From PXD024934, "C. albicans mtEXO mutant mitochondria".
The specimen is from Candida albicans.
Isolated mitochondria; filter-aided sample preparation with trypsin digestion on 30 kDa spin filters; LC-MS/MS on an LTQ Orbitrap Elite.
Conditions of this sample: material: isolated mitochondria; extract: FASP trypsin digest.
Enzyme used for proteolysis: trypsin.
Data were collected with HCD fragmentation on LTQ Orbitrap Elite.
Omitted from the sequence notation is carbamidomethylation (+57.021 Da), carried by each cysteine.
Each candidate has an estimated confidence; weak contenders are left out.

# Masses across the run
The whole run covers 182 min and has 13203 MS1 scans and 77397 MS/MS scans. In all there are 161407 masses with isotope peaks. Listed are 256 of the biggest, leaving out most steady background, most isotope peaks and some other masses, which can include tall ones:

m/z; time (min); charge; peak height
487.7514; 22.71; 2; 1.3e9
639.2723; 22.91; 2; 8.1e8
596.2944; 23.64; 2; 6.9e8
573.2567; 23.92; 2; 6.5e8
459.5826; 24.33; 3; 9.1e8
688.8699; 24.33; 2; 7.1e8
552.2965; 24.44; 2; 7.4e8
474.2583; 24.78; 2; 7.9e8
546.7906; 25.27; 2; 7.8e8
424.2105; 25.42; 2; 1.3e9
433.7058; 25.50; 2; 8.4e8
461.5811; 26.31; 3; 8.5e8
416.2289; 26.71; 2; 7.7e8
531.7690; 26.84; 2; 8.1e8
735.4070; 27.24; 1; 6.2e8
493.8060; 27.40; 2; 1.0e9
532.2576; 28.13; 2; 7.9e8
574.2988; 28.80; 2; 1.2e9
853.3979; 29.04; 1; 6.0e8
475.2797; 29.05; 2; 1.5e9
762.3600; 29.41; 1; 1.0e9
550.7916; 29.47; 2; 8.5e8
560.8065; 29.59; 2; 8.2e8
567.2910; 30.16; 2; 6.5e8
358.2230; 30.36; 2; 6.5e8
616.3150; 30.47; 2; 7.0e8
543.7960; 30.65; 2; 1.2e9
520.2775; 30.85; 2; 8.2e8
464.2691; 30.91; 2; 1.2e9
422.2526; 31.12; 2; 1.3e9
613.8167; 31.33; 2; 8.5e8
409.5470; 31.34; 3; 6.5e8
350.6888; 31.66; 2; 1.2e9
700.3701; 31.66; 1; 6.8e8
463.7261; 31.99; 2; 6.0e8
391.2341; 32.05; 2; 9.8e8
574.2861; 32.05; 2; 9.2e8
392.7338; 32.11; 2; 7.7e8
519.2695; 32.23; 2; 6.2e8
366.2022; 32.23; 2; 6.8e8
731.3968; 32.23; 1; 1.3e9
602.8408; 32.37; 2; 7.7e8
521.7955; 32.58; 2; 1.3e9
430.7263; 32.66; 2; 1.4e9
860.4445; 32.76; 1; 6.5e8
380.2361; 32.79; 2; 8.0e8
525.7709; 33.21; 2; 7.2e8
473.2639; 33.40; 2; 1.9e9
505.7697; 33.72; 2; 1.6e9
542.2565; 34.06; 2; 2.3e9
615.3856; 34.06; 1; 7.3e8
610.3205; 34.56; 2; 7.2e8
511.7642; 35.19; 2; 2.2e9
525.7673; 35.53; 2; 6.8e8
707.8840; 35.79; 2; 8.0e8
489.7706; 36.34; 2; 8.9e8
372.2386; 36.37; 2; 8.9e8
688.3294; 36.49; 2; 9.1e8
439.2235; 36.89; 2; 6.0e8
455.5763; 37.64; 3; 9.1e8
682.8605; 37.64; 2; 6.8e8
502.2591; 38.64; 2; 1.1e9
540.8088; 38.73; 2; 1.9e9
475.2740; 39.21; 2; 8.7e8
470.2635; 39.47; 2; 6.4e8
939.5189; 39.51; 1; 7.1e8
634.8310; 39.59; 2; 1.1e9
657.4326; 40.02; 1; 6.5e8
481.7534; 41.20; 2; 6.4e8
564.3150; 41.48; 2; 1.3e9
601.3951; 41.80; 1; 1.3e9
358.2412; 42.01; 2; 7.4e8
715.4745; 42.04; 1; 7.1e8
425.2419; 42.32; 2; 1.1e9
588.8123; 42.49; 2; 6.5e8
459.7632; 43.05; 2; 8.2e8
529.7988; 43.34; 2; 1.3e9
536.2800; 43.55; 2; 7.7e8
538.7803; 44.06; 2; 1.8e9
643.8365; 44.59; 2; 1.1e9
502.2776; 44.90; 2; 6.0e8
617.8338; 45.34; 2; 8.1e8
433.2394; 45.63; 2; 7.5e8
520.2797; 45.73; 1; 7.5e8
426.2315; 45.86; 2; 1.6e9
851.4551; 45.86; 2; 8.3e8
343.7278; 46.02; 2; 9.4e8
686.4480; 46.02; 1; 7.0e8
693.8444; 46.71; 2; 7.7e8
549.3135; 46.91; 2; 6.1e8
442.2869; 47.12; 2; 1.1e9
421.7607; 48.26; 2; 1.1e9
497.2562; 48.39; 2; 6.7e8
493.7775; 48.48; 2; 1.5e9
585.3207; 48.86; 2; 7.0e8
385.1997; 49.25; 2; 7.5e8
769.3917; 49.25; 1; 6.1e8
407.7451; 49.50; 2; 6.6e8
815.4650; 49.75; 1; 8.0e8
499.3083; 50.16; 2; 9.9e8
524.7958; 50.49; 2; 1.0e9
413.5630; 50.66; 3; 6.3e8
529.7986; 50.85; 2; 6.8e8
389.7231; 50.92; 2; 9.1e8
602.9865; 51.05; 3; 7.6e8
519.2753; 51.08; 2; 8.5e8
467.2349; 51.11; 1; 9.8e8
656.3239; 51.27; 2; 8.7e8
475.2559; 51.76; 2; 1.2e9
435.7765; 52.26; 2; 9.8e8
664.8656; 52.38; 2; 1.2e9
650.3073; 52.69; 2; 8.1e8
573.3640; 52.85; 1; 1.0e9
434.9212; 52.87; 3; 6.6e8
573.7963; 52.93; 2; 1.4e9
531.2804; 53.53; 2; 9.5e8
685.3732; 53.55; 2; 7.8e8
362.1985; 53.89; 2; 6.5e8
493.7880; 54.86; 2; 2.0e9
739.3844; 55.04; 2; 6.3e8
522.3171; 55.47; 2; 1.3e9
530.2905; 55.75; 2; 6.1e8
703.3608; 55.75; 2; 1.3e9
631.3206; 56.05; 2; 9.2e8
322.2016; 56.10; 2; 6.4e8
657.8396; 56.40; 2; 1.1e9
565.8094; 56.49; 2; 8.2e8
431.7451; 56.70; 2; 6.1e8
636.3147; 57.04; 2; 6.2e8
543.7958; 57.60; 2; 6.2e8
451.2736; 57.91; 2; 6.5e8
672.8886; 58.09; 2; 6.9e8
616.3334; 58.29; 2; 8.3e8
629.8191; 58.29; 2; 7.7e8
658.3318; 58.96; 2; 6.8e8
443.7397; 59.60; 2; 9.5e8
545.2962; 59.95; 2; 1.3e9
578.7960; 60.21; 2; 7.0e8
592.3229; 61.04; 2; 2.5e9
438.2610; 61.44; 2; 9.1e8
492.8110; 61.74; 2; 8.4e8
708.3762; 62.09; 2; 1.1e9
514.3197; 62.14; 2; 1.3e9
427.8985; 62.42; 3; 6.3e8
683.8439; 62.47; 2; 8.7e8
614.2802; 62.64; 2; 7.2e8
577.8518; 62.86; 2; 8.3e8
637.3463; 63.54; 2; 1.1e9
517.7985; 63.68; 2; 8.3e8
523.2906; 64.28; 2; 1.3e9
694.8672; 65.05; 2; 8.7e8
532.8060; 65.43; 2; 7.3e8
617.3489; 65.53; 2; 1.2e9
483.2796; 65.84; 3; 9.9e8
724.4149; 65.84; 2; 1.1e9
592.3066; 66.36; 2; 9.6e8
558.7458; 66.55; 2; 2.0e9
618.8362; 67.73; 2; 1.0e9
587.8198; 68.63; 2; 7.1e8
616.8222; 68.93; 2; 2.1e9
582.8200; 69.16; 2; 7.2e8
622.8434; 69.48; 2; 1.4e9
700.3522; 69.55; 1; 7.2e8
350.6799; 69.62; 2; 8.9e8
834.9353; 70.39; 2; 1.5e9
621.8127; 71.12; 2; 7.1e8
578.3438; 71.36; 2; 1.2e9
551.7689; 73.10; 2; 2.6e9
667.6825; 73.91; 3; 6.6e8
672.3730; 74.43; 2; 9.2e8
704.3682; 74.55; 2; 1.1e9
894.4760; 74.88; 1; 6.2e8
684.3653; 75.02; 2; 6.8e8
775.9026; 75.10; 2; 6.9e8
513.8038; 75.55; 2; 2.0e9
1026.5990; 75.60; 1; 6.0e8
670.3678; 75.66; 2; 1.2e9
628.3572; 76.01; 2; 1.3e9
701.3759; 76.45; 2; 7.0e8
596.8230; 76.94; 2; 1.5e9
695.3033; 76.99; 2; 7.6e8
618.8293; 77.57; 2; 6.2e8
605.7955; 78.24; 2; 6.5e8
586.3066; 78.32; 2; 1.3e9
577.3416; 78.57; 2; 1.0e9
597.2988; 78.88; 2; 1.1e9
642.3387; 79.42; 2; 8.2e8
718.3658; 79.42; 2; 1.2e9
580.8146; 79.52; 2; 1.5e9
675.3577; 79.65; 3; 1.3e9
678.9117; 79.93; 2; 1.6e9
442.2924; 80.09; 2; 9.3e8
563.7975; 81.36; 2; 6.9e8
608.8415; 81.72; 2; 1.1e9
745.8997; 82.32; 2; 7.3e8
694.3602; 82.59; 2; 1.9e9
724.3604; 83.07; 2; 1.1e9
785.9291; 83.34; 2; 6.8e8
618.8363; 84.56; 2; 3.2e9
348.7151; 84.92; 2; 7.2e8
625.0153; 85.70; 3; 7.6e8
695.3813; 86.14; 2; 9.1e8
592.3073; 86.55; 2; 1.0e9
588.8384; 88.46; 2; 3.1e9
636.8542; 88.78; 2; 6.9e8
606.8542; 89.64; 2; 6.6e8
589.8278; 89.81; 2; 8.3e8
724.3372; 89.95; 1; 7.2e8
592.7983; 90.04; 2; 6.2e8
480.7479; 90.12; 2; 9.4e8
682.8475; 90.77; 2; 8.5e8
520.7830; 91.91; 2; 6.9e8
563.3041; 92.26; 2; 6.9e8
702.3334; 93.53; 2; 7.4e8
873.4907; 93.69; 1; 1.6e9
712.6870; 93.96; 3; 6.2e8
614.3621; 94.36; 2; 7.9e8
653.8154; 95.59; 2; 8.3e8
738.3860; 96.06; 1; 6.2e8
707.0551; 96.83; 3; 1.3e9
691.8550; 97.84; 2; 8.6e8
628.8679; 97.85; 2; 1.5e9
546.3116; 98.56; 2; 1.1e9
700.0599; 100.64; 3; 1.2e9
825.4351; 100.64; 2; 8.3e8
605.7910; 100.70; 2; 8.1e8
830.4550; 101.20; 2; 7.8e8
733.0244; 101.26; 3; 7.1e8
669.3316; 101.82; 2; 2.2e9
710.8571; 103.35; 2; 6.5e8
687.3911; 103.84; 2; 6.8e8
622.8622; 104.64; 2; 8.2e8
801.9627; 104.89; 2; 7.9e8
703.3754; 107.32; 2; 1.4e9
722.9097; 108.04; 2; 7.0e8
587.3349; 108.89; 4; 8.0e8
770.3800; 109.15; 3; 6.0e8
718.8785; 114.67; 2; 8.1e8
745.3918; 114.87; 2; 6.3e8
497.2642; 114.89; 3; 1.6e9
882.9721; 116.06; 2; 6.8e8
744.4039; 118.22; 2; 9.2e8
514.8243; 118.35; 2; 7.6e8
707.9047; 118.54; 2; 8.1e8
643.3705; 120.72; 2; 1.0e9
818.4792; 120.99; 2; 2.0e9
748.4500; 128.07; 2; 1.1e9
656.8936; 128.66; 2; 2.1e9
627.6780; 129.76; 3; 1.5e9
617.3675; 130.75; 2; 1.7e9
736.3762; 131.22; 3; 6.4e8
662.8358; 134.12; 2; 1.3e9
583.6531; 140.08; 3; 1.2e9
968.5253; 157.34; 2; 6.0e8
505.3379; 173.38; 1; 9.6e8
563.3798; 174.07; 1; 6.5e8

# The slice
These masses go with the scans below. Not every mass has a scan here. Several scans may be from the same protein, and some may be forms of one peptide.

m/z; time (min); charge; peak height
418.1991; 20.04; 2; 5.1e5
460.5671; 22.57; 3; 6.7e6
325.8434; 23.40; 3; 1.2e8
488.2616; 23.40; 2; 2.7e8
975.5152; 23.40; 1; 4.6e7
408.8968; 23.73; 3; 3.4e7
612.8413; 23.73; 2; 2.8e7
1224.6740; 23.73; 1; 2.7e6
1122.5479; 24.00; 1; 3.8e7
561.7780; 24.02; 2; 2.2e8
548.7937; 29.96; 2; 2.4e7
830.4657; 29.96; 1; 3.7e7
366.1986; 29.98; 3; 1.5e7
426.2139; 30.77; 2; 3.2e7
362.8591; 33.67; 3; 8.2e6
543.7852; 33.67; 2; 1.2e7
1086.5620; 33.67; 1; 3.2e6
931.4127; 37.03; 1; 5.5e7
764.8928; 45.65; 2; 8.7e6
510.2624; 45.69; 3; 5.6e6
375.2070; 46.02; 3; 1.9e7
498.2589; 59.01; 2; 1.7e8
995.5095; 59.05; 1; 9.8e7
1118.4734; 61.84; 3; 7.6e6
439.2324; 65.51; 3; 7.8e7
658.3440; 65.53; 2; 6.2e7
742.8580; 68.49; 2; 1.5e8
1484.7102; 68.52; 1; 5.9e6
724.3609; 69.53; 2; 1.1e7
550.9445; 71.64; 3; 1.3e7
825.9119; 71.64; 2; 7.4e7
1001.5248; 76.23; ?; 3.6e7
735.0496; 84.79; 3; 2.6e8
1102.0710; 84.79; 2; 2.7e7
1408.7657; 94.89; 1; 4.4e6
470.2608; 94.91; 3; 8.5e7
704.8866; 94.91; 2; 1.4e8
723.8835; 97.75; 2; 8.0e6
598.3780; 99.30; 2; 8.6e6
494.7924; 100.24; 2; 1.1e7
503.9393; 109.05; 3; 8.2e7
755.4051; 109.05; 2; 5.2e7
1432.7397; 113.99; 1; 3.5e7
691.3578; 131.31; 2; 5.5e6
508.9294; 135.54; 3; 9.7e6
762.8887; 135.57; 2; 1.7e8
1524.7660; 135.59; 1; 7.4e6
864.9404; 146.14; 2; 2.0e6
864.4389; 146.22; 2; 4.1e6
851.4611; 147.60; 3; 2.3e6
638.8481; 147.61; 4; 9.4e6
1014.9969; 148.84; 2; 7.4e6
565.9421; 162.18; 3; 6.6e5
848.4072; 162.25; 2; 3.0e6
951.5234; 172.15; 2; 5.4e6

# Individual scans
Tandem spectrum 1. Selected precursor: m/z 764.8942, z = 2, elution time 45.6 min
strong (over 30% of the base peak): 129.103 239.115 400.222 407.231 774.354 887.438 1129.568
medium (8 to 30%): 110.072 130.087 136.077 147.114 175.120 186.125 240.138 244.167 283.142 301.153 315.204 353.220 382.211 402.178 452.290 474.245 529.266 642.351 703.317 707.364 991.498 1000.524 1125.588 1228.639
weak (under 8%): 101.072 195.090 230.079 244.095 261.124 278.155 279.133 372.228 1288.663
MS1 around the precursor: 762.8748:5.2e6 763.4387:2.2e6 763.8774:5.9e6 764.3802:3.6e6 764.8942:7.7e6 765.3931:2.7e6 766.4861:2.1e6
Candidate peptides:
* N(deam)GKVEILANDQGNR [confident]
Assigned peaks: immonium Q 101.072; y1+ 175.120; internal GK 186.125; internal ND 230.079; internal DQ 244.095; b3-H2O+ 283.142; b3+ 301.153; a4+ 372.228; b4-H2O+ 382.211; b4+ 400.222; y4+ 474.245; b5+ 529.266; b6+ 642.351; y6+ 703.317; y7+ 774.354; y8+ 887.438; y9+ 1000.524; y10+ 1129.568; y11+ 1228.639

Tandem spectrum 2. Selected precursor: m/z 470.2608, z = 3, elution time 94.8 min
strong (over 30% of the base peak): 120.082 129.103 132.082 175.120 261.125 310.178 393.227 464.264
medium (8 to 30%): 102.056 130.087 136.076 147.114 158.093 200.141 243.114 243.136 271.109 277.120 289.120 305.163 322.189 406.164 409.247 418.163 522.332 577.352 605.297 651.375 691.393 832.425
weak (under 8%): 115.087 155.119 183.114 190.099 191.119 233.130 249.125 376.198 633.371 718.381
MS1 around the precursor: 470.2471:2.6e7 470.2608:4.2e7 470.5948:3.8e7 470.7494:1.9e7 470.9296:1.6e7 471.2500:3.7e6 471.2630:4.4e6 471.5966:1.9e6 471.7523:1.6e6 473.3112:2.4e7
Candidate peptides:
* AKFEELNIAAFR [confident]
Assigned peaks: immonium E 102.056; immonium F 120.082; y1-NH3+ 158.093; y1+ 175.120; b2-NH3+ 183.114; b2+ 200.141; internal EL 243.136; internal FE-CO 249.125; internal FE 277.120; y2-NH3+ 305.163; y2+ 322.189; y3-NH3+ 376.198; y3+ 393.227; internal FEE 406.164; y4+ 464.264; y5+ 577.352; b5+ 605.297; y6+ 691.393; b6+ 718.381; b7+ 832.425

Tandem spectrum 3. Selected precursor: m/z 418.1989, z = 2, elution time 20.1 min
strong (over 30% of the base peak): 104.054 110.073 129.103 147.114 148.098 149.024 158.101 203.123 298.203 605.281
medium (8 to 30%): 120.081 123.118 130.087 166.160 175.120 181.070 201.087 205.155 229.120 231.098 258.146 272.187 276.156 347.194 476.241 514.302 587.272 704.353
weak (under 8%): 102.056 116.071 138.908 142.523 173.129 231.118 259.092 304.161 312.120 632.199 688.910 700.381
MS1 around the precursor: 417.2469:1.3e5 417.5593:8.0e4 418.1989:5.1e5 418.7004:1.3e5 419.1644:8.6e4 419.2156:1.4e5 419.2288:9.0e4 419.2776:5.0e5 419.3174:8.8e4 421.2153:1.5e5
Candidate peptides:
* MVEEAEK [confident]
Assigned peaks: immonium E 102.056; immonium M 104.054; y1-H2O+ 129.103; y1-NH3+ 130.087; y1+ 147.114; a2+ 203.123; b2+ 231.118; y2-H2O+ 258.146; y2+ 276.156; y3+ 347.194; y4+ 476.241; y5-H2O+ 587.272; y5+ 605.281; y6+ 704.353

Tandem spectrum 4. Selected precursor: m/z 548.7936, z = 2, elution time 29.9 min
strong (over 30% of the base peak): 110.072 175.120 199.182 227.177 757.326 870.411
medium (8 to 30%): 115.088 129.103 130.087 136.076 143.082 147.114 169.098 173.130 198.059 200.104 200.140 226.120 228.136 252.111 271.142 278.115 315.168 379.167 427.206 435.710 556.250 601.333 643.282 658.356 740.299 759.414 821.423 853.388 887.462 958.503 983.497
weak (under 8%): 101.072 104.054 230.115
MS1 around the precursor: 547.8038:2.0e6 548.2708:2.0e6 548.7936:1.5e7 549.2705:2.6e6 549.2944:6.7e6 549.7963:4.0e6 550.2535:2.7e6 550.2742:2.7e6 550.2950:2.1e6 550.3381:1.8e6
Candidate peptides:
* LLINSEHDR [probable]
Assigned peaks: immonium H 110.072; y1+ 175.120; a2+ 199.182; internal IN-CO 200.140; b2+ 227.177; internal IN 228.136; internal INS 315.168; y6++ 379.167; y3+ 427.206; y7++ 435.710; y4+ 556.250; y5+ 643.282; y6-NH3+ 740.299; y6+ 757.326; y7-NH3+ 853.388; y7+ 870.411; y8+ 983.497

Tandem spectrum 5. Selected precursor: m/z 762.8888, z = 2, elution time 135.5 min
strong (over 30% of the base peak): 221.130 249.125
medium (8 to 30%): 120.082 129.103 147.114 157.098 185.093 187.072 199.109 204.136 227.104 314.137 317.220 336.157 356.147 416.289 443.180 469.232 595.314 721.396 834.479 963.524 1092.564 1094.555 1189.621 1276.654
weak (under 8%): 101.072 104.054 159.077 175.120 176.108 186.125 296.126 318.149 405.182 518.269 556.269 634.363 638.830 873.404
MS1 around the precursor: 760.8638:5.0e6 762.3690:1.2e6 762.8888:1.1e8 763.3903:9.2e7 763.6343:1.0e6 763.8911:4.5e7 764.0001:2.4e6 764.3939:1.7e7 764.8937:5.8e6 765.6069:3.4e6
Candidate peptides:
* TFSPEEISSMVLGK [confident]
Assigned peaks: immonium M 104.054; immonium F 120.082; y1-H2O+ 129.103; y1+ 147.114; internal SP-CO 157.098; internal SP 185.093; y2-H2O+ 186.125; internal PE-CO 199.109; y2+ 204.136; a2+ 221.130; internal PE 227.104; b2+ 249.125; internal SPE-H2O 296.126; internal SPE 314.137; y3+ 317.220; b3-H2O+ 318.149; b3+ 336.157; internal PEE 356.147; internal SSMV 405.182; y4+ 416.289; internal SPEE 443.180; internal PEEI 469.232; internal PEEIS 556.269; y11++ 595.314; y6+ 634.363; y12++ 638.830; y7+ 721.396; y8+ 834.479; b8-H2O+ 873.404; y9+ 963.524; y10+ 1092.564; y11+ 1189.621; y12+ 1276.654

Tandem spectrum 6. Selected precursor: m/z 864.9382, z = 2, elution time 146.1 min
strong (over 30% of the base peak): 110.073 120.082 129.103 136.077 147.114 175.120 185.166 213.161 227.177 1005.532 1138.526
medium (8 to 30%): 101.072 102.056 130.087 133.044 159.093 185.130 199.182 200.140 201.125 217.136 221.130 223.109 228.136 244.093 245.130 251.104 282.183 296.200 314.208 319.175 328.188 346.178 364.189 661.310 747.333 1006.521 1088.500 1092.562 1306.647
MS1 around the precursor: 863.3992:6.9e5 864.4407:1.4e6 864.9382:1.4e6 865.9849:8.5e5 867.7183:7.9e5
Candidate peptides:
* LLSYLPFFPESDGSR via the M+1 peak [likely]
Assigned peaks: immonium E 102.056; immonium F 120.082; immonium Y 136.077; y1+ 175.120; a2+ 199.182; b2+ 227.177; b3-H2O+ 296.200; b3+ 314.208; y3+ 319.175; internal LSY-H2O 346.178; internal LSY 364.189; y7+ 747.333; y10+ 1138.526

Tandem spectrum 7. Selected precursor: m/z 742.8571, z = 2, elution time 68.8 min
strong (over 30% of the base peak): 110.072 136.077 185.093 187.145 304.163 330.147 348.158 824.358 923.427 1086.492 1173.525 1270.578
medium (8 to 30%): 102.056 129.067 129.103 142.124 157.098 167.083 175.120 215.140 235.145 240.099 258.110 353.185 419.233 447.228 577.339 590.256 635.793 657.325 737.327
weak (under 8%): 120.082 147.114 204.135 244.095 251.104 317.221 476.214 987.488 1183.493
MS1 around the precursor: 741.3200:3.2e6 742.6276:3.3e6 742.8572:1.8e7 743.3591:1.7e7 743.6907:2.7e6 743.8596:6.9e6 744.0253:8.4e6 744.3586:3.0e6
Candidate peptides:
* ITPSYVSFNGDER [confident]
Assigned peaks: immonium E 102.056; immonium F 120.082; immonium Y 136.077; internal PS-CO 157.098; internal PS-H2O 167.083; y1+ 175.120; internal PS 185.093; a2+ 187.145; b2+ 215.140; internal SY 251.104; y2+ 304.163; internal PSY-H2O 330.147; internal PSY 348.158; internal PSYV 447.228; y4+ 476.214; y5+ 590.256; y11++ 635.793; y6+ 737.327; y7+ 824.358; y8+ 923.427; y9+ 1086.492; y10+ 1173.525; y11+ 1270.578

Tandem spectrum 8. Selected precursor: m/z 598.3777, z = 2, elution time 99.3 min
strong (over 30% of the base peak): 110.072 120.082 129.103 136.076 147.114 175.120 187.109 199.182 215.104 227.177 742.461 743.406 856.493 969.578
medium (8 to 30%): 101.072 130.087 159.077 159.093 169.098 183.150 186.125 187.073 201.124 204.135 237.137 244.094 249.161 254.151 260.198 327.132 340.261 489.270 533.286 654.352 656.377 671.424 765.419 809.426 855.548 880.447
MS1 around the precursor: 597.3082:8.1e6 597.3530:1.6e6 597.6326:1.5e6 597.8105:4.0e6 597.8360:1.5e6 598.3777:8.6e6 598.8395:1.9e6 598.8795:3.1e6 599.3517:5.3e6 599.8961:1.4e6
Candidate peptides:
* LILISPVGVER [probable]
Assigned peaks: y1+ 175.120; a2+ 199.182; b2+ 227.177; internal PVG 254.151; b3+ 340.261; y6+ 656.377; y7+ 743.406; y8+ 856.493; y9+ 969.578

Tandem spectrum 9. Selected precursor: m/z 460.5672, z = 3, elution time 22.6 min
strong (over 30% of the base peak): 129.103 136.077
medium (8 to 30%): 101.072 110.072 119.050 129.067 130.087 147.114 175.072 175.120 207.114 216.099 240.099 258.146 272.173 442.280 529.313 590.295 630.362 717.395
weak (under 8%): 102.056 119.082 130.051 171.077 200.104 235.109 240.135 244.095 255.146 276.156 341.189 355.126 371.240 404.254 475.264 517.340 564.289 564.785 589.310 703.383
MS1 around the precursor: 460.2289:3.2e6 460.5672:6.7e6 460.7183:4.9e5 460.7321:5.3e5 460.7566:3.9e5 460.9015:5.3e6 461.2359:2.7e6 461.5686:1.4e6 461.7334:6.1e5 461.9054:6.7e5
Candidate peptides:
* YAQQDQELKEK [confident]
Assigned peaks: immonium Q 101.072; immonium E 102.056; y1-H2O+ 129.103; y1-NH3+ 130.087; immonium Y 136.077; y1+ 147.114; internal AQ 200.104; a2+ 207.114; internal QD-CO 216.099; b2+ 235.109; internal QD 244.095; y2-H2O+ 258.146; y2+ 276.156; y3+ 404.254; y4+ 517.340; y9-H2O++ 564.289; y9-NH3++ 564.785

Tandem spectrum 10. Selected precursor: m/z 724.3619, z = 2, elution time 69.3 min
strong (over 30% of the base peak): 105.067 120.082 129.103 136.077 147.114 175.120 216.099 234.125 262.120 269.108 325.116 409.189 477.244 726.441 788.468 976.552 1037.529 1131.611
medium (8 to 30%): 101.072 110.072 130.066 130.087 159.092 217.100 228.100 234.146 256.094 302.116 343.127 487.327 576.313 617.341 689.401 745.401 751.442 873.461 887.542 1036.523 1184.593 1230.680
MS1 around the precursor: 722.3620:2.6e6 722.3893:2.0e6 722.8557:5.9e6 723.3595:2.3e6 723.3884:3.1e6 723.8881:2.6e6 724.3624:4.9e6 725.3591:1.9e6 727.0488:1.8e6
Candidate peptides: unknown

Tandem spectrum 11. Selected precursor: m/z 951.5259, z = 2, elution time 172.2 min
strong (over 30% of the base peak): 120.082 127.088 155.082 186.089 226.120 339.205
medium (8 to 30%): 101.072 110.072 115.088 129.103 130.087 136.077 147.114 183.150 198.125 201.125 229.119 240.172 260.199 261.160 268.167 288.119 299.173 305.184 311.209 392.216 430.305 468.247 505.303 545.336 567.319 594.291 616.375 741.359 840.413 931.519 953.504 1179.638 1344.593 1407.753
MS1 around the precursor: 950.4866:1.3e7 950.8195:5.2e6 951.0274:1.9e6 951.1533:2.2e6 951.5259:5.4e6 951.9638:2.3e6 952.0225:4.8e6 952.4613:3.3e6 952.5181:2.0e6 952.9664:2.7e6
Candidate peptides:
* GVPQIEVTFSLDAN(deam)GILK [probable]
Assigned peaks: immonium Q 101.072; immonium F 120.082; a2+ 129.103; y1-NH3+ 130.087; y1+ 147.114; y2+ 260.199; internal PQI 339.205; y4+ 430.305; internal PQIE 468.247; y5+ 545.336; internal PQIEV 567.319; y6+ 616.375; y9+ 931.519; y11+ 1179.638; y13+ 1407.753

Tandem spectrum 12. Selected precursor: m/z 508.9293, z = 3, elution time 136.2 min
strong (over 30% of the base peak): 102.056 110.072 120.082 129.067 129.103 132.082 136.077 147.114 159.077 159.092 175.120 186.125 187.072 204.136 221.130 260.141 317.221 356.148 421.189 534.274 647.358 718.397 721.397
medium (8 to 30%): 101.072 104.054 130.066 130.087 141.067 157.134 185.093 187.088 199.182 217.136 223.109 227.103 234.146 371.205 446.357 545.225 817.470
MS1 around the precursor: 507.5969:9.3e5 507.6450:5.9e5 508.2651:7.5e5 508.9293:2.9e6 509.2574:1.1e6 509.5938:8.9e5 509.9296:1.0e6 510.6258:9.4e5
Same neutral mass as scan 5, at another charge. Recurring here: that scan's y1+, y2+, y3+ and y7+.
Candidate peptides:
* TFSPEEISSMVLGK [probable]
Assigned peaks: immonium E 102.056; immonium M 104.054; immonium F 120.082; y1-H2O+ 129.103; y1-NH3+ 130.087; y1+ 147.114; y2-H2O+ 186.125; y2+ 204.136; a2+ 221.130; y3+ 317.221; internal PEE 356.148; y7+ 721.397

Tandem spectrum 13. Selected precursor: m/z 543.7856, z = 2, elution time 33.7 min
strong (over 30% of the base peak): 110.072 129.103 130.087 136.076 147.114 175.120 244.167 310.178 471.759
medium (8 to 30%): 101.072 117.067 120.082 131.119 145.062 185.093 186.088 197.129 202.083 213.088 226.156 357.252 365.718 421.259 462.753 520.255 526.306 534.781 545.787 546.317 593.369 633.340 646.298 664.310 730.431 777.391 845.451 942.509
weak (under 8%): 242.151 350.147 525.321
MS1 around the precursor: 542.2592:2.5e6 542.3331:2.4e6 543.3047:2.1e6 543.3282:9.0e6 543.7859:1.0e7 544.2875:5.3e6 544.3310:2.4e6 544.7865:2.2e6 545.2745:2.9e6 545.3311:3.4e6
Candidate peptides:
* GSPDHGLIYK [confident]
Assigned peaks: immonium H 110.072; a2+ 117.067; y1-H2O+ 129.103; y1-NH3+ 130.087; immonium Y 136.076; b2+ 145.062; y1+ 147.114; internal SP 185.093; internal PD 213.088; y2+ 310.178; internal PDH 350.147; y6++ 365.718; internal HGLI 421.259; y8-H2O++ 462.753; y8++ 471.759; internal PDHGL 520.255; prec-H2O++ 534.781; y5+ 593.369; internal PDHGLI 633.340; b7-H2O+ 646.298; b7+ 664.310; y6+ 730.431; b8+ 777.391; y7+ 845.451; y8+ 942.509

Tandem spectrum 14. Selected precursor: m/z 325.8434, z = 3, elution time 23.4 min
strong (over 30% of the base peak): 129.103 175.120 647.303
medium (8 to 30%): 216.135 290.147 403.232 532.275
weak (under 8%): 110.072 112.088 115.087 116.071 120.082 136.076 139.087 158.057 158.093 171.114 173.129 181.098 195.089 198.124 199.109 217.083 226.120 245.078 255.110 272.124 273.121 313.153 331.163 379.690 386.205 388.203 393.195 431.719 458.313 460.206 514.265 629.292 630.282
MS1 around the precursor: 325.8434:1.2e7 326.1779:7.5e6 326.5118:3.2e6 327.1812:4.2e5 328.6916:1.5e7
Candidate peptides:
* LSKDEIDR [confident]
Assigned peaks: immonium R-NH3 112.088; y1-NH3+ 158.093; a2+ 173.129; y1+ 175.120; internal SK-H2O 198.124; internal SK 216.135; internal DE-CO 217.083; internal DE 245.078; y2-NH3+ 273.121; y2+ 290.147; internal SKD-H2O 313.153; internal SKD 331.163; y6-NH3++ 379.690; y3-NH3+ 386.205; y6++ 388.203; y3+ 403.232; y7++ 431.719; internal SKDE 460.206; y4-H2O+ 514.265; y4+ 532.275; y5-H2O+ 629.292; y5-NH3+ 630.282; y5+ 647.303

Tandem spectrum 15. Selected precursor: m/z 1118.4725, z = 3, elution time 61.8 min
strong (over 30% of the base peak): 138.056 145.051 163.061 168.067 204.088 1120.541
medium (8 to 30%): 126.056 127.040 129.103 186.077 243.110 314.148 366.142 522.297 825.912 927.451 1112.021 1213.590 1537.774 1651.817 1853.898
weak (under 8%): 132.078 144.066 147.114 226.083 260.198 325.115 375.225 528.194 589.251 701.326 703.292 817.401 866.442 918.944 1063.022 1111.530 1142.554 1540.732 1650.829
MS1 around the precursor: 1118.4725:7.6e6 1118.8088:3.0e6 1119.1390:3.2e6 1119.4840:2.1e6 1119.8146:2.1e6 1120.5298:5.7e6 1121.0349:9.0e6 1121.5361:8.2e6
Candidate peptides:
* NQASSNVN(HexNAc2Hex8)NTVFDIK [probable]
Assigned peaks: y1-H2O+ 129.103; HexNAc fragment oxonium 138.056; HexNAc fragment oxonium 144.066; y1+ 147.114; HexNAc-2H2O oxonium 168.067; HexNAc-H2O oxonium 186.077; HexNAc oxonium 204.088; b2-NH3+ 226.083; b2+ 243.110; y2+ 260.198; b3+ 314.148; HexHexNAc oxonium 366.142; y3+ 375.225; y4+ 522.297; Hex2HexNAc oxonium 528.194; b7+ 701.326; Y0++ 825.912; Y1++ 927.451; b11-H2O+ 1111.530; Y0+ 1650.829; Y1+ 1853.898

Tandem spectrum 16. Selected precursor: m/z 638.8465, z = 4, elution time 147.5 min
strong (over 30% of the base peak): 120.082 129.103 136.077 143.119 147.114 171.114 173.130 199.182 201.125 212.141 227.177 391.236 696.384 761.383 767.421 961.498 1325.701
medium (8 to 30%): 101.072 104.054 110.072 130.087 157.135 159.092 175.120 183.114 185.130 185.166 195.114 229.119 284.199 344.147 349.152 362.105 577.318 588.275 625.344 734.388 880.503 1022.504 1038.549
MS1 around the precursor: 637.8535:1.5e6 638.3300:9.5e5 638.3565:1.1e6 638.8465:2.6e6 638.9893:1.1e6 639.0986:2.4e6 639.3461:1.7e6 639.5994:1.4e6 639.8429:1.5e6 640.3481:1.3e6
Candidate peptides:
* VAIILDDMIDKPNSFIAAAEHLR [probable]
Assigned peaks: immonium M 104.054; immonium H 110.072; immonium F 120.082; a2+ 143.119; b2+ 171.114; y1+ 175.120; b3+ 284.199; internal LDD 344.147; internal NSF 349.152; internal DDM 362.105; y5+ 625.344; y6+ 696.384; y7+ 767.421; y8+ 880.503; y12+ 1325.701

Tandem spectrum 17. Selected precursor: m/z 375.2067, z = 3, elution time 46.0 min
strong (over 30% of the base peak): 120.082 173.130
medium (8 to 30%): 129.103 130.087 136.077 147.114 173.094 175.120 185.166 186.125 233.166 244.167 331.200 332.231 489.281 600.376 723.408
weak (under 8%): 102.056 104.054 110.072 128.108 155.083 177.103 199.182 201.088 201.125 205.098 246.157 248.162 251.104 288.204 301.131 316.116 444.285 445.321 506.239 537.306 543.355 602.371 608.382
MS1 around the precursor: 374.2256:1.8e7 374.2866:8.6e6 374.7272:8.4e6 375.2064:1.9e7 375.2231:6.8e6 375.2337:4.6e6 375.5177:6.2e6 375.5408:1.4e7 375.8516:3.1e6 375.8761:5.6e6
Candidate peptides:
* SIAEDYLGKK [confident]
Assigned peaks: immonium E 102.056; y1-H2O+ 129.103; y1-NH3+ 130.087; immonium Y 136.077; y1+ 147.114; a2+ 173.130; b2+ 201.125; a3+ 244.167; internal AED 316.116; y3+ 332.231; y5+ 608.382; y6+ 723.408
Probable co-eluting peptide: FGVISPK [z=2] - b2+ 205.098; y3+ 331.200; y4+ 444.285; y5+ 543.355; y6+ 600.376

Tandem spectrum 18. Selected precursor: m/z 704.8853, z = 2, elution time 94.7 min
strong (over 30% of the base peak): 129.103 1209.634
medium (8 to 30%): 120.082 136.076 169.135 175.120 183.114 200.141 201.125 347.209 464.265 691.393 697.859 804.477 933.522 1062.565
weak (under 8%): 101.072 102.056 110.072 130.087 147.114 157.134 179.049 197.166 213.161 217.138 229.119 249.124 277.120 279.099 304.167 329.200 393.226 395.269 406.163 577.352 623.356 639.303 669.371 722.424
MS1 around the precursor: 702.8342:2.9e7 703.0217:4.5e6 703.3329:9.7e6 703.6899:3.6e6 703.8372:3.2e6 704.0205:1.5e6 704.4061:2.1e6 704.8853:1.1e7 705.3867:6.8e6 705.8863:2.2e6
Same neutral mass as scan 2, at another charge and at about the same time. Shared peaks include scan 2's b2+, y1+, y3+, y4+, y5+ and y6+.
Candidate peptides:
* AKFEELNIAAFR [confident]
Assigned peaks: immonium E 102.056; immonium F 120.082; y1+ 175.120; b2-NH3+ 183.114; b2+ 200.141; internal FE-CO 249.124; internal FE 277.120; b3-H2O+ 329.200; b3+ 347.209; y3+ 393.226; internal FEE 406.163; y4+ 464.265; y5+ 577.352; y11++ 669.371; y6+ 691.393; y7+ 804.477; y8+ 933.522; y9+ 1062.565; y10+ 1209.634

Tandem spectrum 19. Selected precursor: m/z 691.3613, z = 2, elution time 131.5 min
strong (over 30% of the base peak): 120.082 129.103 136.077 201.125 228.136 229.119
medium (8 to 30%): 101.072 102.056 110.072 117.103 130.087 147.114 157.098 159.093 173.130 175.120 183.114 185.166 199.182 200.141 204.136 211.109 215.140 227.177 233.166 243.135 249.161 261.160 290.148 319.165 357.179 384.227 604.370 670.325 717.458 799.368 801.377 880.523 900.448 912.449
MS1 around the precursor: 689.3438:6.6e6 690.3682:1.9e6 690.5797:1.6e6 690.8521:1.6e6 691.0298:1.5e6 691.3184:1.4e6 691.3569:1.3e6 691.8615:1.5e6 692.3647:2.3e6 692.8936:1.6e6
Candidate peptides:
* VQELLEGFFDGK [probable]
Assigned peaks: immonium Q 101.072; immonium E 102.056; immonium F 120.082; y1-H2O+ 129.103; y1-NH3+ 130.087; y1+ 147.114; a2+ 200.141; y2+ 204.136; b2-NH3+ 211.109; b2+ 228.136; y3+ 319.165; b3+ 357.179; y6+ 670.325; y7+ 799.368; y8+ 912.449

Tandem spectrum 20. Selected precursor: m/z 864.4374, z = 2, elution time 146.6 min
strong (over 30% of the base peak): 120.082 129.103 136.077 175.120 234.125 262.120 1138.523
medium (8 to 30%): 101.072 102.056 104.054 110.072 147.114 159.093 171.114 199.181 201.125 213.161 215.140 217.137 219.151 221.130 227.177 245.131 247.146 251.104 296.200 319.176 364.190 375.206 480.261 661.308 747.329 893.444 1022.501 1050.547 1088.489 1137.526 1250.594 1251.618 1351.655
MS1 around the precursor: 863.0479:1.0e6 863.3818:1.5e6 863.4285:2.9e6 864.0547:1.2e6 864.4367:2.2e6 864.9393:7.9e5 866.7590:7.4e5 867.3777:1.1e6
Candidate peptides:
* LLSYLPFFPESDGSR [likely]
Assigned peaks: immonium E 102.056; immonium F 120.082; immonium Y 136.077; y1+ 175.120; a2+ 199.181; b2+ 227.177; y2-NH3+ 245.131; b3-H2O+ 296.200; y3+ 319.176; internal LSY 364.190; y7+ 747.329; y10+ 1138.523; y11+ 1251.618

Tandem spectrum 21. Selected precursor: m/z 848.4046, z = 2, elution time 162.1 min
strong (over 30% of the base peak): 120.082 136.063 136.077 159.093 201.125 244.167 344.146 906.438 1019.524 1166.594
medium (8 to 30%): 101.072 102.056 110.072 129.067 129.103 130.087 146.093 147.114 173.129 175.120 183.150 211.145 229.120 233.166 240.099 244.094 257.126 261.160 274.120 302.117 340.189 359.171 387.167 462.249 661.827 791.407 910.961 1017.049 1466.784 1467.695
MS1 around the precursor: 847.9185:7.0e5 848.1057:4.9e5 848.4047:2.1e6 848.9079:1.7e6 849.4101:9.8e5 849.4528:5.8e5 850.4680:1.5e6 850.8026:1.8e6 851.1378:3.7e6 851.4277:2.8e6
Candidate peptides:
* VEDWFIDSLETWR [probable]
Assigned peaks: immonium E 102.056; immonium F 120.082; immonium W 159.093; y1+ 175.120; a2+ 201.125; b2+ 229.120; internal FI-CO 233.166; internal FI 261.160; internal DW-CO 274.120; internal DW 302.117; b3+ 344.146; y3+ 462.249; y6+ 791.407; y7+ 906.438; y8+ 1019.524; y9+ 1166.594; y11+ 1467.695

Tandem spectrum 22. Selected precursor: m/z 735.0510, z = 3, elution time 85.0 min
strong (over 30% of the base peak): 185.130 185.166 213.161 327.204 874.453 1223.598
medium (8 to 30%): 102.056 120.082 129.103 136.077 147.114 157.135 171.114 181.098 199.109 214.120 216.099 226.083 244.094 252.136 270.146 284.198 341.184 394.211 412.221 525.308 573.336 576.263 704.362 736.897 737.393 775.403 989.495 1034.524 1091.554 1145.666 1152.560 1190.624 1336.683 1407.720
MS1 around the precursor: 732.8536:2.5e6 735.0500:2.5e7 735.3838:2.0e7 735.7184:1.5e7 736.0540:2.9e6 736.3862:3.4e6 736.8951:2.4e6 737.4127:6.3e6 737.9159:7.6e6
Candidate peptides:
* IVNEPTAAAIAYGLDKGDQEK [confident]
Assigned peaks: immonium E 102.056; y1-H2O+ 129.103; immonium Y 136.077; y1+ 147.114; internal AI-CO 157.135; internal GL 171.114; internal PT-H2O 181.098; internal AI 185.130; a2+ 185.166; internal PT 199.109; b2+ 213.161; internal VN 214.120; internal NE-CO 216.099; internal NE-H2O 226.083; internal NE 244.094; internal PTA-H2O 252.136; internal PTA 270.146; b3+ 327.204; internal PTAA 341.184; internal PTAAA 412.221; internal PTAAAI 525.308; y5+ 576.263; y6+ 704.362; y15++ 775.403; y17++ 874.453; y9+ 989.495; y10+ 1152.560; y11+ 1223.598; y12+ 1336.683; y13+ 1407.720

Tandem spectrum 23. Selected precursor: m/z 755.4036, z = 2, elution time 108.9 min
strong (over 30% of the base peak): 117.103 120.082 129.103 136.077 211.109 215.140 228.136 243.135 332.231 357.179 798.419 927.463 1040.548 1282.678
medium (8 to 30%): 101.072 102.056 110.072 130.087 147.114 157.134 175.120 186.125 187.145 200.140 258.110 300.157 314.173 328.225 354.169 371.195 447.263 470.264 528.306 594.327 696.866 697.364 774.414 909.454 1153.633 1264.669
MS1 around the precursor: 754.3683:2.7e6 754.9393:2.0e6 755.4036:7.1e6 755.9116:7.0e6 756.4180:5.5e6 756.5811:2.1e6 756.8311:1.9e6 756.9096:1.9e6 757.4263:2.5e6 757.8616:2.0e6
Compared with scan 19, the neutral mass is about 128.08 Da heavier. The peaks in common include that scan's b2+, b3+ and y1+. Moved by the same mass: scan 19's y6+ to 798.419 (y7+ here), y7+ to 927.463 (y8+ here), y8+ to 1040.548 (y9+ here).
Candidate peptides:
* VQELLEGFFDGKK [confident]
Assigned peaks: immonium Q 101.072; immonium E 102.056; immonium F 120.082; y1-H2O+ 129.103; y1-NH3+ 130.087; y1+ 147.114; internal GK 186.125; a2+ 200.140; b2-NH3+ 211.109; internal EL-CO 215.140; b2+ 228.136; internal EL 243.135; internal QE 258.110; internal LEG 300.157; y3+ 332.231; b3+ 357.179; internal QEL 371.195; y4+ 447.263; b4+ 470.264; y5+ 594.327; y12-H2O++ 696.866; y12-NH3++ 697.364; y7+ 798.419; y8-H2O+ 909.454; y8+ 927.463; y9+ 1040.548; y10+ 1153.633; y11-H2O+ 1264.669; y11+ 1282.678

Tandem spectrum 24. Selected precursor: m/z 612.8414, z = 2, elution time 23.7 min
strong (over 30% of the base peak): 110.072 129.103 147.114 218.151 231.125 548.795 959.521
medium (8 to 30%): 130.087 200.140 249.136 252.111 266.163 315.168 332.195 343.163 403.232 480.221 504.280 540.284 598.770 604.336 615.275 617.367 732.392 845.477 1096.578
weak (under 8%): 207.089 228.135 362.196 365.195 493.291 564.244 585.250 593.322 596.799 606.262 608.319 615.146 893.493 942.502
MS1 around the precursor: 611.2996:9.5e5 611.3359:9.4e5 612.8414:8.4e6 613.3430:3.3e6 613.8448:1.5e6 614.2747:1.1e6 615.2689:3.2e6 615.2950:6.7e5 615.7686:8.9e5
Candidate peptides:
* KHNIDITANAK [confident]
Assigned peaks: immonium H 110.072; y1-H2O+ 129.103; y1-NH3+ 130.087; y1+ 147.114; y2-H2O+ 200.140; y2+ 218.151; internal NI 228.135; b2-NH3+ 249.136; internal HN 252.111; b2+ 266.163; y3-NH3+ 315.168; y3+ 332.195; internal NID 343.163; b3-H2O+ 362.196; internal HNI 365.195; y4+ 403.232; internal HNID 480.221; b4+ 493.291; y5+ 504.280; y10-NH3++ 540.284; y10++ 548.795; b5+ 608.319; y6+ 617.367; y7+ 732.392; y8+ 845.477; b8+ 893.493; y9-NH3+ 942.502; y9+ 959.521; y10+ 1096.578

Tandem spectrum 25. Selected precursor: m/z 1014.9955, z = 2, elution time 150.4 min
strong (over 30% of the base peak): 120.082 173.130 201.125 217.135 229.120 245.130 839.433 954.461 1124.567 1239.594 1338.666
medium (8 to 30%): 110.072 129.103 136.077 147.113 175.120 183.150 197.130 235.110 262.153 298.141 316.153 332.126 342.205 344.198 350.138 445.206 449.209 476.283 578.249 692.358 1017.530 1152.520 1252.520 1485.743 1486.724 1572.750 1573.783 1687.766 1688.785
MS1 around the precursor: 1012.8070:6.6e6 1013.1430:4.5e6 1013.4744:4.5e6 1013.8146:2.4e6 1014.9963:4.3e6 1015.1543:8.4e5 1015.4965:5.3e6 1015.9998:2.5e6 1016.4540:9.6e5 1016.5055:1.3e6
Candidate peptides:
* VEIDSFVDGIDFSETLSR [confident]
Assigned peaks: immonium F 120.082; y1+ 175.120; a2+ 201.125; b2+ 229.120; internal SF 235.110; y2-NH3+ 245.130; y2+ 262.153; internal IDS-H2O 298.141; internal IDS 316.153; internal DSF-H2O 332.126; b3+ 342.205; internal DSF 350.138; internal DSFV 449.209; y4+ 476.283; y6+ 692.358; y7+ 839.433; y8+ 954.461; y10+ 1124.567; y11+ 1239.594; y12+ 1338.666; y13+ 1485.743; y14+ 1572.750

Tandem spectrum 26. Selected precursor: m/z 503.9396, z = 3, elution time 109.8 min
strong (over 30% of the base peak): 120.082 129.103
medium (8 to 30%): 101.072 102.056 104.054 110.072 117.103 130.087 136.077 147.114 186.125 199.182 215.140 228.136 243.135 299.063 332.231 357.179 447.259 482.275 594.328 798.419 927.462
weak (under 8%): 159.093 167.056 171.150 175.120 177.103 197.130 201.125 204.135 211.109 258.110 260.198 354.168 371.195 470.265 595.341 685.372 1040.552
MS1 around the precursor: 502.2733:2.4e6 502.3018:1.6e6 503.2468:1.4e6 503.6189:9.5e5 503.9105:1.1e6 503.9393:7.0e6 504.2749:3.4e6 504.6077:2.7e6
Same neutral mass as scan 23, in a different charge state. The peaks in common include that scan's b4+, y1+, y3+, y4+, y5+, y7+, y8+ and y9+.
Candidate peptides:
* VQELLEGFFDGKK [confident]
Assigned peaks: immonium Q 101.072; immonium E 102.056; immonium F 120.082; y1-H2O+ 129.103; y1-NH3+ 130.087; y1+ 147.114; internal GK 186.125; b2-NH3+ 211.109; internal EL-CO 215.140; b2+ 228.136; internal EL 243.135; internal QE 258.110; y3+ 332.231; b3+ 357.179; internal QEL 371.195; y4+ 447.259; b4+ 470.265; y5+ 594.328; y7+ 798.419; y8+ 927.462; y9+ 1040.552

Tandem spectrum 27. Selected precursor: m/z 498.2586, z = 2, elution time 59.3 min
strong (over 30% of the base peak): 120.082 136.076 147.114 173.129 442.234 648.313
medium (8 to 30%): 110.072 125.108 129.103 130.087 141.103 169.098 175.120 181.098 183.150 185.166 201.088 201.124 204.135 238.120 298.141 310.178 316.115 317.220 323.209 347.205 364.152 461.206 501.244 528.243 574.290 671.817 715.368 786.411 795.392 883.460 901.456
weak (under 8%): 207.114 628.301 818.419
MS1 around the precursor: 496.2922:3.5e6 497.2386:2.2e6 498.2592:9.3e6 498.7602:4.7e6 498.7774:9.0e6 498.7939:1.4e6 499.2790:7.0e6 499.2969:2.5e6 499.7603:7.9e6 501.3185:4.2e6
Compared with scan 17, this peptide measures about 128.10 Da lighter. The peaks in common include that scan's b2+ and y1+. Moved by the same mass: that scan's y3+ to 204.135 (y2+ here).
Candidate peptides:
* SIAEDYLGK [confident]
Assigned peaks: y1-H2O+ 129.103; y1-NH3+ 130.087; immonium Y 136.076; y1+ 147.114; a2+ 173.129; b2+ 201.124; y2+ 204.135; internal AED 316.115; y3+ 317.220; y7+ 795.392
Probable co-eluting peptide: LPAEYIYK [z=2] - y2+ 310.178; b5+ 574.290; y5+ 715.368; y6+ 786.411; y7+ 883.460

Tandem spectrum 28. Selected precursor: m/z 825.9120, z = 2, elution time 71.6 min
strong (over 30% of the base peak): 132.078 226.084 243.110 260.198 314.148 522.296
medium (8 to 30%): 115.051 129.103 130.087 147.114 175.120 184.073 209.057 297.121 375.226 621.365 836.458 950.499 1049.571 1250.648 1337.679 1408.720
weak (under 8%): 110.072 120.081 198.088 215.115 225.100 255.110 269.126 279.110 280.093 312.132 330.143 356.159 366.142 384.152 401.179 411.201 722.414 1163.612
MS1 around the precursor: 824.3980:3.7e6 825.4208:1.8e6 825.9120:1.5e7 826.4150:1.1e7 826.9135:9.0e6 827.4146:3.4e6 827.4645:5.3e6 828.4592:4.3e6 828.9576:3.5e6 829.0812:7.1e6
Candidate peptides:
* NQASSNVNNTVFDIK [confident]
Assigned peaks: immonium F 120.081; y1-H2O+ 129.103; y1-NH3+ 130.087; y1+ 147.114; a2+ 215.115; b2-H2O+ 225.100; b2-NH3+ 226.084; b2+ 243.110; y2+ 260.198; b3-NH3+ 297.121; internal NNT-H2O 312.132; b3+ 314.148; internal NNT 330.143; y3+ 375.226; b4-NH3+ 384.152; b4+ 401.179; y4+ 522.296; y5+ 621.365; y6+ 722.414; y7+ 836.458; y8+ 950.499; y9+ 1049.571; y10+ 1163.612; y11+ 1250.648; y12+ 1337.679; y13+ 1408.720

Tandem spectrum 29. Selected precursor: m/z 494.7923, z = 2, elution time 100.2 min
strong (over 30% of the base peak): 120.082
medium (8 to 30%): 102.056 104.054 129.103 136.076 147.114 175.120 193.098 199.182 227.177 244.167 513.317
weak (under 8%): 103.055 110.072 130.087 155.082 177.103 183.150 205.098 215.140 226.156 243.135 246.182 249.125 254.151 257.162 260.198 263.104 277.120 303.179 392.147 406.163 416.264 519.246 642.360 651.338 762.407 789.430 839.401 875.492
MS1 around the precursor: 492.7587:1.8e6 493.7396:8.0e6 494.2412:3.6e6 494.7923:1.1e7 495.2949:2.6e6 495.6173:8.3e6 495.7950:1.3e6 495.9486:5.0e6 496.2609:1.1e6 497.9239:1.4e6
Candidate peptides:
* ILEFEIPK [likely]
Assigned peaks: immonium E 102.056; immonium F 120.082; y1-H2O+ 129.103; y1-NH3+ 130.087; y1+ 147.114; a2+ 199.182; internal LE-CO 215.140; y2-H2O+ 226.156; b2+ 227.177; internal LE 243.135; y2+ 244.167; internal EF-CO 249.125; internal EF 277.120; internal EFE 406.163; internal LEFE 519.246; y6+ 762.407; y7+ 875.492

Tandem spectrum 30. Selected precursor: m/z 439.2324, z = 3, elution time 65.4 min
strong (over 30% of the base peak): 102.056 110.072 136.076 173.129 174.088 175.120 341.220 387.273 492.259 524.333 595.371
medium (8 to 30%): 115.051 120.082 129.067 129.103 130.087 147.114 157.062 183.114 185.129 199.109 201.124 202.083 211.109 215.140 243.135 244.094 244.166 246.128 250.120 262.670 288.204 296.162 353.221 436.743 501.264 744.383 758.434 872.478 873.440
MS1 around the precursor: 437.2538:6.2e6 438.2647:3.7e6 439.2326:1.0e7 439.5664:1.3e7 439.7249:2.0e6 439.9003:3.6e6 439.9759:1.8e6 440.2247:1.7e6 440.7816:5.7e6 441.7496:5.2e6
Candidate peptides:
* NSLENYAHVLR [confident]
Assigned peaks: immonium E 102.056; immonium H 110.072; immonium Y 136.076; internal SL-CO 173.129; a2+ 174.088; y1+ 175.120; internal SL-H2O 183.114; internal SL 201.124; b2+ 202.083; internal LE-CO 215.140; internal LE 243.135; internal EN 244.094; y4++ 262.670; y2+ 288.204; y3+ 387.273; y7++ 436.743; y8-H2O++ 492.259; y8++ 501.264; y4+ 524.333; y5+ 595.371; y6+ 758.434; y7+ 872.478

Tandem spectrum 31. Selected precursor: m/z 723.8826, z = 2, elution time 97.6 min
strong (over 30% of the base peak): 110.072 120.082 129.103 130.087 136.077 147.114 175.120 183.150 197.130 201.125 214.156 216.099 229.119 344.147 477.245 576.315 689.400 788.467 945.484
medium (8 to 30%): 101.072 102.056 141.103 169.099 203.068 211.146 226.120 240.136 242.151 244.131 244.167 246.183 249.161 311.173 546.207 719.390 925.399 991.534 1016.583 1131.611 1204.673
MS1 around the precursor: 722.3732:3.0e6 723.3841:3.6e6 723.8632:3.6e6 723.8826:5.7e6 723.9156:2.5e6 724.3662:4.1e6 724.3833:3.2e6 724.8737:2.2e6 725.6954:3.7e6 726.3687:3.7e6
Candidate peptides:
* SDIDDIVLVGGSTR [confident]
Assigned peaks: y1+ 175.120; b2+ 203.068; internal DID 344.147; y5+ 477.245; b5+ 546.207; y6+ 576.315; y7+ 689.400; y8+ 788.467; y10+ 1016.583; y11+ 1131.611

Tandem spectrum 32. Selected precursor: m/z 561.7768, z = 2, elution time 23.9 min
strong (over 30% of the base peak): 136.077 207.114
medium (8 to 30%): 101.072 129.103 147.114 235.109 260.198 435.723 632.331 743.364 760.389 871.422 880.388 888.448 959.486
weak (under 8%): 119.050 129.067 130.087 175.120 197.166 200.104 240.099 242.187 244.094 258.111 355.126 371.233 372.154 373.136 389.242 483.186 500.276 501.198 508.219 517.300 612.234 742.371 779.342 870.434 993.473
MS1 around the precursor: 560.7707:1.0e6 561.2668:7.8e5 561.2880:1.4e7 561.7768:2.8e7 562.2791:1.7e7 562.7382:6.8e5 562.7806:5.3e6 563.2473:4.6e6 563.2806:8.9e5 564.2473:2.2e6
Compared with scan 9, this peptide measures about 257.14 Da lighter. Recurring here: scan 9's b2+ and y1+. Moved by the same mass: scan 9's y4+ to 260.198 (y2+ here).
Candidate peptides:
* YAQQDQELK [confident]
Assigned peaks: immonium Q 101.072; y1-H2O+ 129.103; y1-NH3+ 130.087; immonium Y 136.077; y1+ 147.114; internal AQ 200.104; a2+ 207.114; b2+ 235.109; internal QE-H2O 240.099; y2-H2O+ 242.187; internal QD 244.094; internal QE 258.111; y2+ 260.198; internal DQE-H2O 355.126; y3-H2O+ 371.233; internal QQD 372.154; internal DQE 373.136; y3+ 389.242; y7-H2O++ 435.723; y4-NH3+ 500.276; internal QDQE 501.198; y4+ 517.300; y5+ 632.331; y6-H2O+ 742.371; y6-NH3+ 743.364; y6+ 760.389; y7-H2O+ 870.434; y7-NH3+ 871.422; y7+ 888.448; y8+ 959.486

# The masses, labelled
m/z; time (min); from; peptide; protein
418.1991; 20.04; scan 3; MVEEAEK; KAR2
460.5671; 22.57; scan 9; YAQQDQELKEK; KAR2
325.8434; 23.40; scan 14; LSKDEIDR; KAR2
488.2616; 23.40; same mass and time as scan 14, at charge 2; LSKDEIDR; KAR2
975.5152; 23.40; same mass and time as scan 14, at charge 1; LSKDEIDR; KAR2
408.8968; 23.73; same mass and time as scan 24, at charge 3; KHNIDITANAK; KAR2
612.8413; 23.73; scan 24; KHNIDITANAK; KAR2
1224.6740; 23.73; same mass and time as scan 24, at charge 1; KHNIDITANAK; KAR2
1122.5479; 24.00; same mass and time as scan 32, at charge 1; YAQQDQELK; KAR2
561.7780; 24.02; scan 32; YAQQDQELK; KAR2
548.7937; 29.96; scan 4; LLINSEHDR; -
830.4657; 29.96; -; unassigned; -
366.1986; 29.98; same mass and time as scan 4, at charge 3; LLINSEHDR; -
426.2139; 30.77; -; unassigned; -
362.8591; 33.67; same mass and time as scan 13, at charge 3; GSPDHGLIYK; Type I HSP40 co-chaperone (Q5A4Z2)
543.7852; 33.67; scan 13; GSPDHGLIYK; Type I HSP40 co-chaperone (Q5A4Z2)
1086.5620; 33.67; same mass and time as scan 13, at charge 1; GSPDHGLIYK; Type I HSP40 co-chaperone (Q5A4Z2)
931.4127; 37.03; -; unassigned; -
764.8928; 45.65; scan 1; N(deam)GKVEILANDQGNR; KAR2
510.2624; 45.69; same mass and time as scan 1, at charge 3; N(deam)GKVEILANDQGNR; KAR2
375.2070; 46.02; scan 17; SIAEDYLGKK; KAR2
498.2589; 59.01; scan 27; SIAEDYLGK; KAR2
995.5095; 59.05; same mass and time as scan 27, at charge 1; SIAEDYLGK; KAR2
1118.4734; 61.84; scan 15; NQASSNVN(HexNAc2Hex8)NTVFDIK; KAR2
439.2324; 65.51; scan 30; NSLENYAHVLR; KAR2
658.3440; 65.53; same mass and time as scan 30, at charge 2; NSLENYAHVLR; KAR2
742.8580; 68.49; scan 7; ITPSYVSFNGDER; KAR2
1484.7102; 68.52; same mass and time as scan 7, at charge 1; ITPSYVSFNGDER; KAR2
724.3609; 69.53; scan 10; unassigned; -
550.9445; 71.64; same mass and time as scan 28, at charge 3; NQASSNVNNTVFDIK; KAR2
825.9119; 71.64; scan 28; NQASSNVNNTVFDIK; KAR2
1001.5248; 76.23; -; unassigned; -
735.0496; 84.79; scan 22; IVNEPTAAAIAYGLDKGDQEK; KAR2
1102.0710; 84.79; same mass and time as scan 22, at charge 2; IVNEPTAAAIAYGLDKGDQEK; KAR2
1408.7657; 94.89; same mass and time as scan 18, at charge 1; AKFEELNIAAFR; KAR2
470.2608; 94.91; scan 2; AKFEELNIAAFR; KAR2
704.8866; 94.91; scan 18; AKFEELNIAAFR; KAR2
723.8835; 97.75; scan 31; SDIDDIVLVGGSTR; KAR2
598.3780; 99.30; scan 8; LILISPVGVER; AB hydrolase-1 domain-containing protein (A0A1D8PRJ0)
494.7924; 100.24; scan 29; ILEFEIPK (uncertain); Type I HSP40 co-chaperone (Q5A4Z2), if the peptide is right
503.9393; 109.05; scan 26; VQELLEGFFDGKK; KAR2
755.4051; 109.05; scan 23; VQELLEGFFDGKK; KAR2
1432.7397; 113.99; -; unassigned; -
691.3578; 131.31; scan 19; VQELLEGFFDGK; KAR2
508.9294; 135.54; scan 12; TFSPEEISSMVLGK; KAR2
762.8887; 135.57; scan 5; TFSPEEISSMVLGK; KAR2
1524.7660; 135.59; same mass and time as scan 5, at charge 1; TFSPEEISSMVLGK; KAR2
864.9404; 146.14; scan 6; LLSYLPFFPESDGSR via the M+1 peak (uncertain); AB hydrolase-1 domain-containing protein (A0A1D8PRJ0), if the peptide is right
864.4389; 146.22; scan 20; LLSYLPFFPESDGSR (uncertain); AB hydrolase-1 domain-containing protein (A0A1D8PRJ0), if the peptide is right
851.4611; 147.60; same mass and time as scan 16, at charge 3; VAIILDDMIDKPNSFIAAAEHLR; Ribose-phosphate pyrophosphokinase 1 (Q5A4X7)
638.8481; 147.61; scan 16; VAIILDDMIDKPNSFIAAAEHLR; Ribose-phosphate pyrophosphokinase 1 (Q5A4X7)
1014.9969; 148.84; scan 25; VEIDSFVDGIDFSETLSR; KAR2
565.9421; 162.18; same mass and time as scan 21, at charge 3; VEDWFIDSLETWR; AB hydrolase-1 domain-containing protein (A0A1D8PRJ0)
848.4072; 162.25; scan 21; VEDWFIDSLETWR; AB hydrolase-1 domain-containing protein (A0A1D8PRJ0)
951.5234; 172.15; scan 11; GVPQIEVTFSLDAN(deam)GILK; KAR2

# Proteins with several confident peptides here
- Scans 1, 2, 3, 5, 7, 9, 11, 12, 14, 15, 17, 18, 19, 22, 23, 24, 25, 26, 27, 28, 30, 31 and 32: 19 peptides of Endoplasmic reticulum chaperone BIP (KAR2, A0A1D8PG96). These scans cover residues 68-94, 102-116, 158-171, 174-183, 217-237, 292-302, 326-355, 373-386, 390-402, 512-529, 552-577 and 582-592 of its 687 residues.
- Scans 8 and 21: 2 peptides of AB hydrolase-1 domain-containing protein (CAALFM_C704090CA, A0A1D8PRJ0). These scans cover residues 170-182 and 226-236 of its 447 residues. Scans 6 and 20 may belong here too.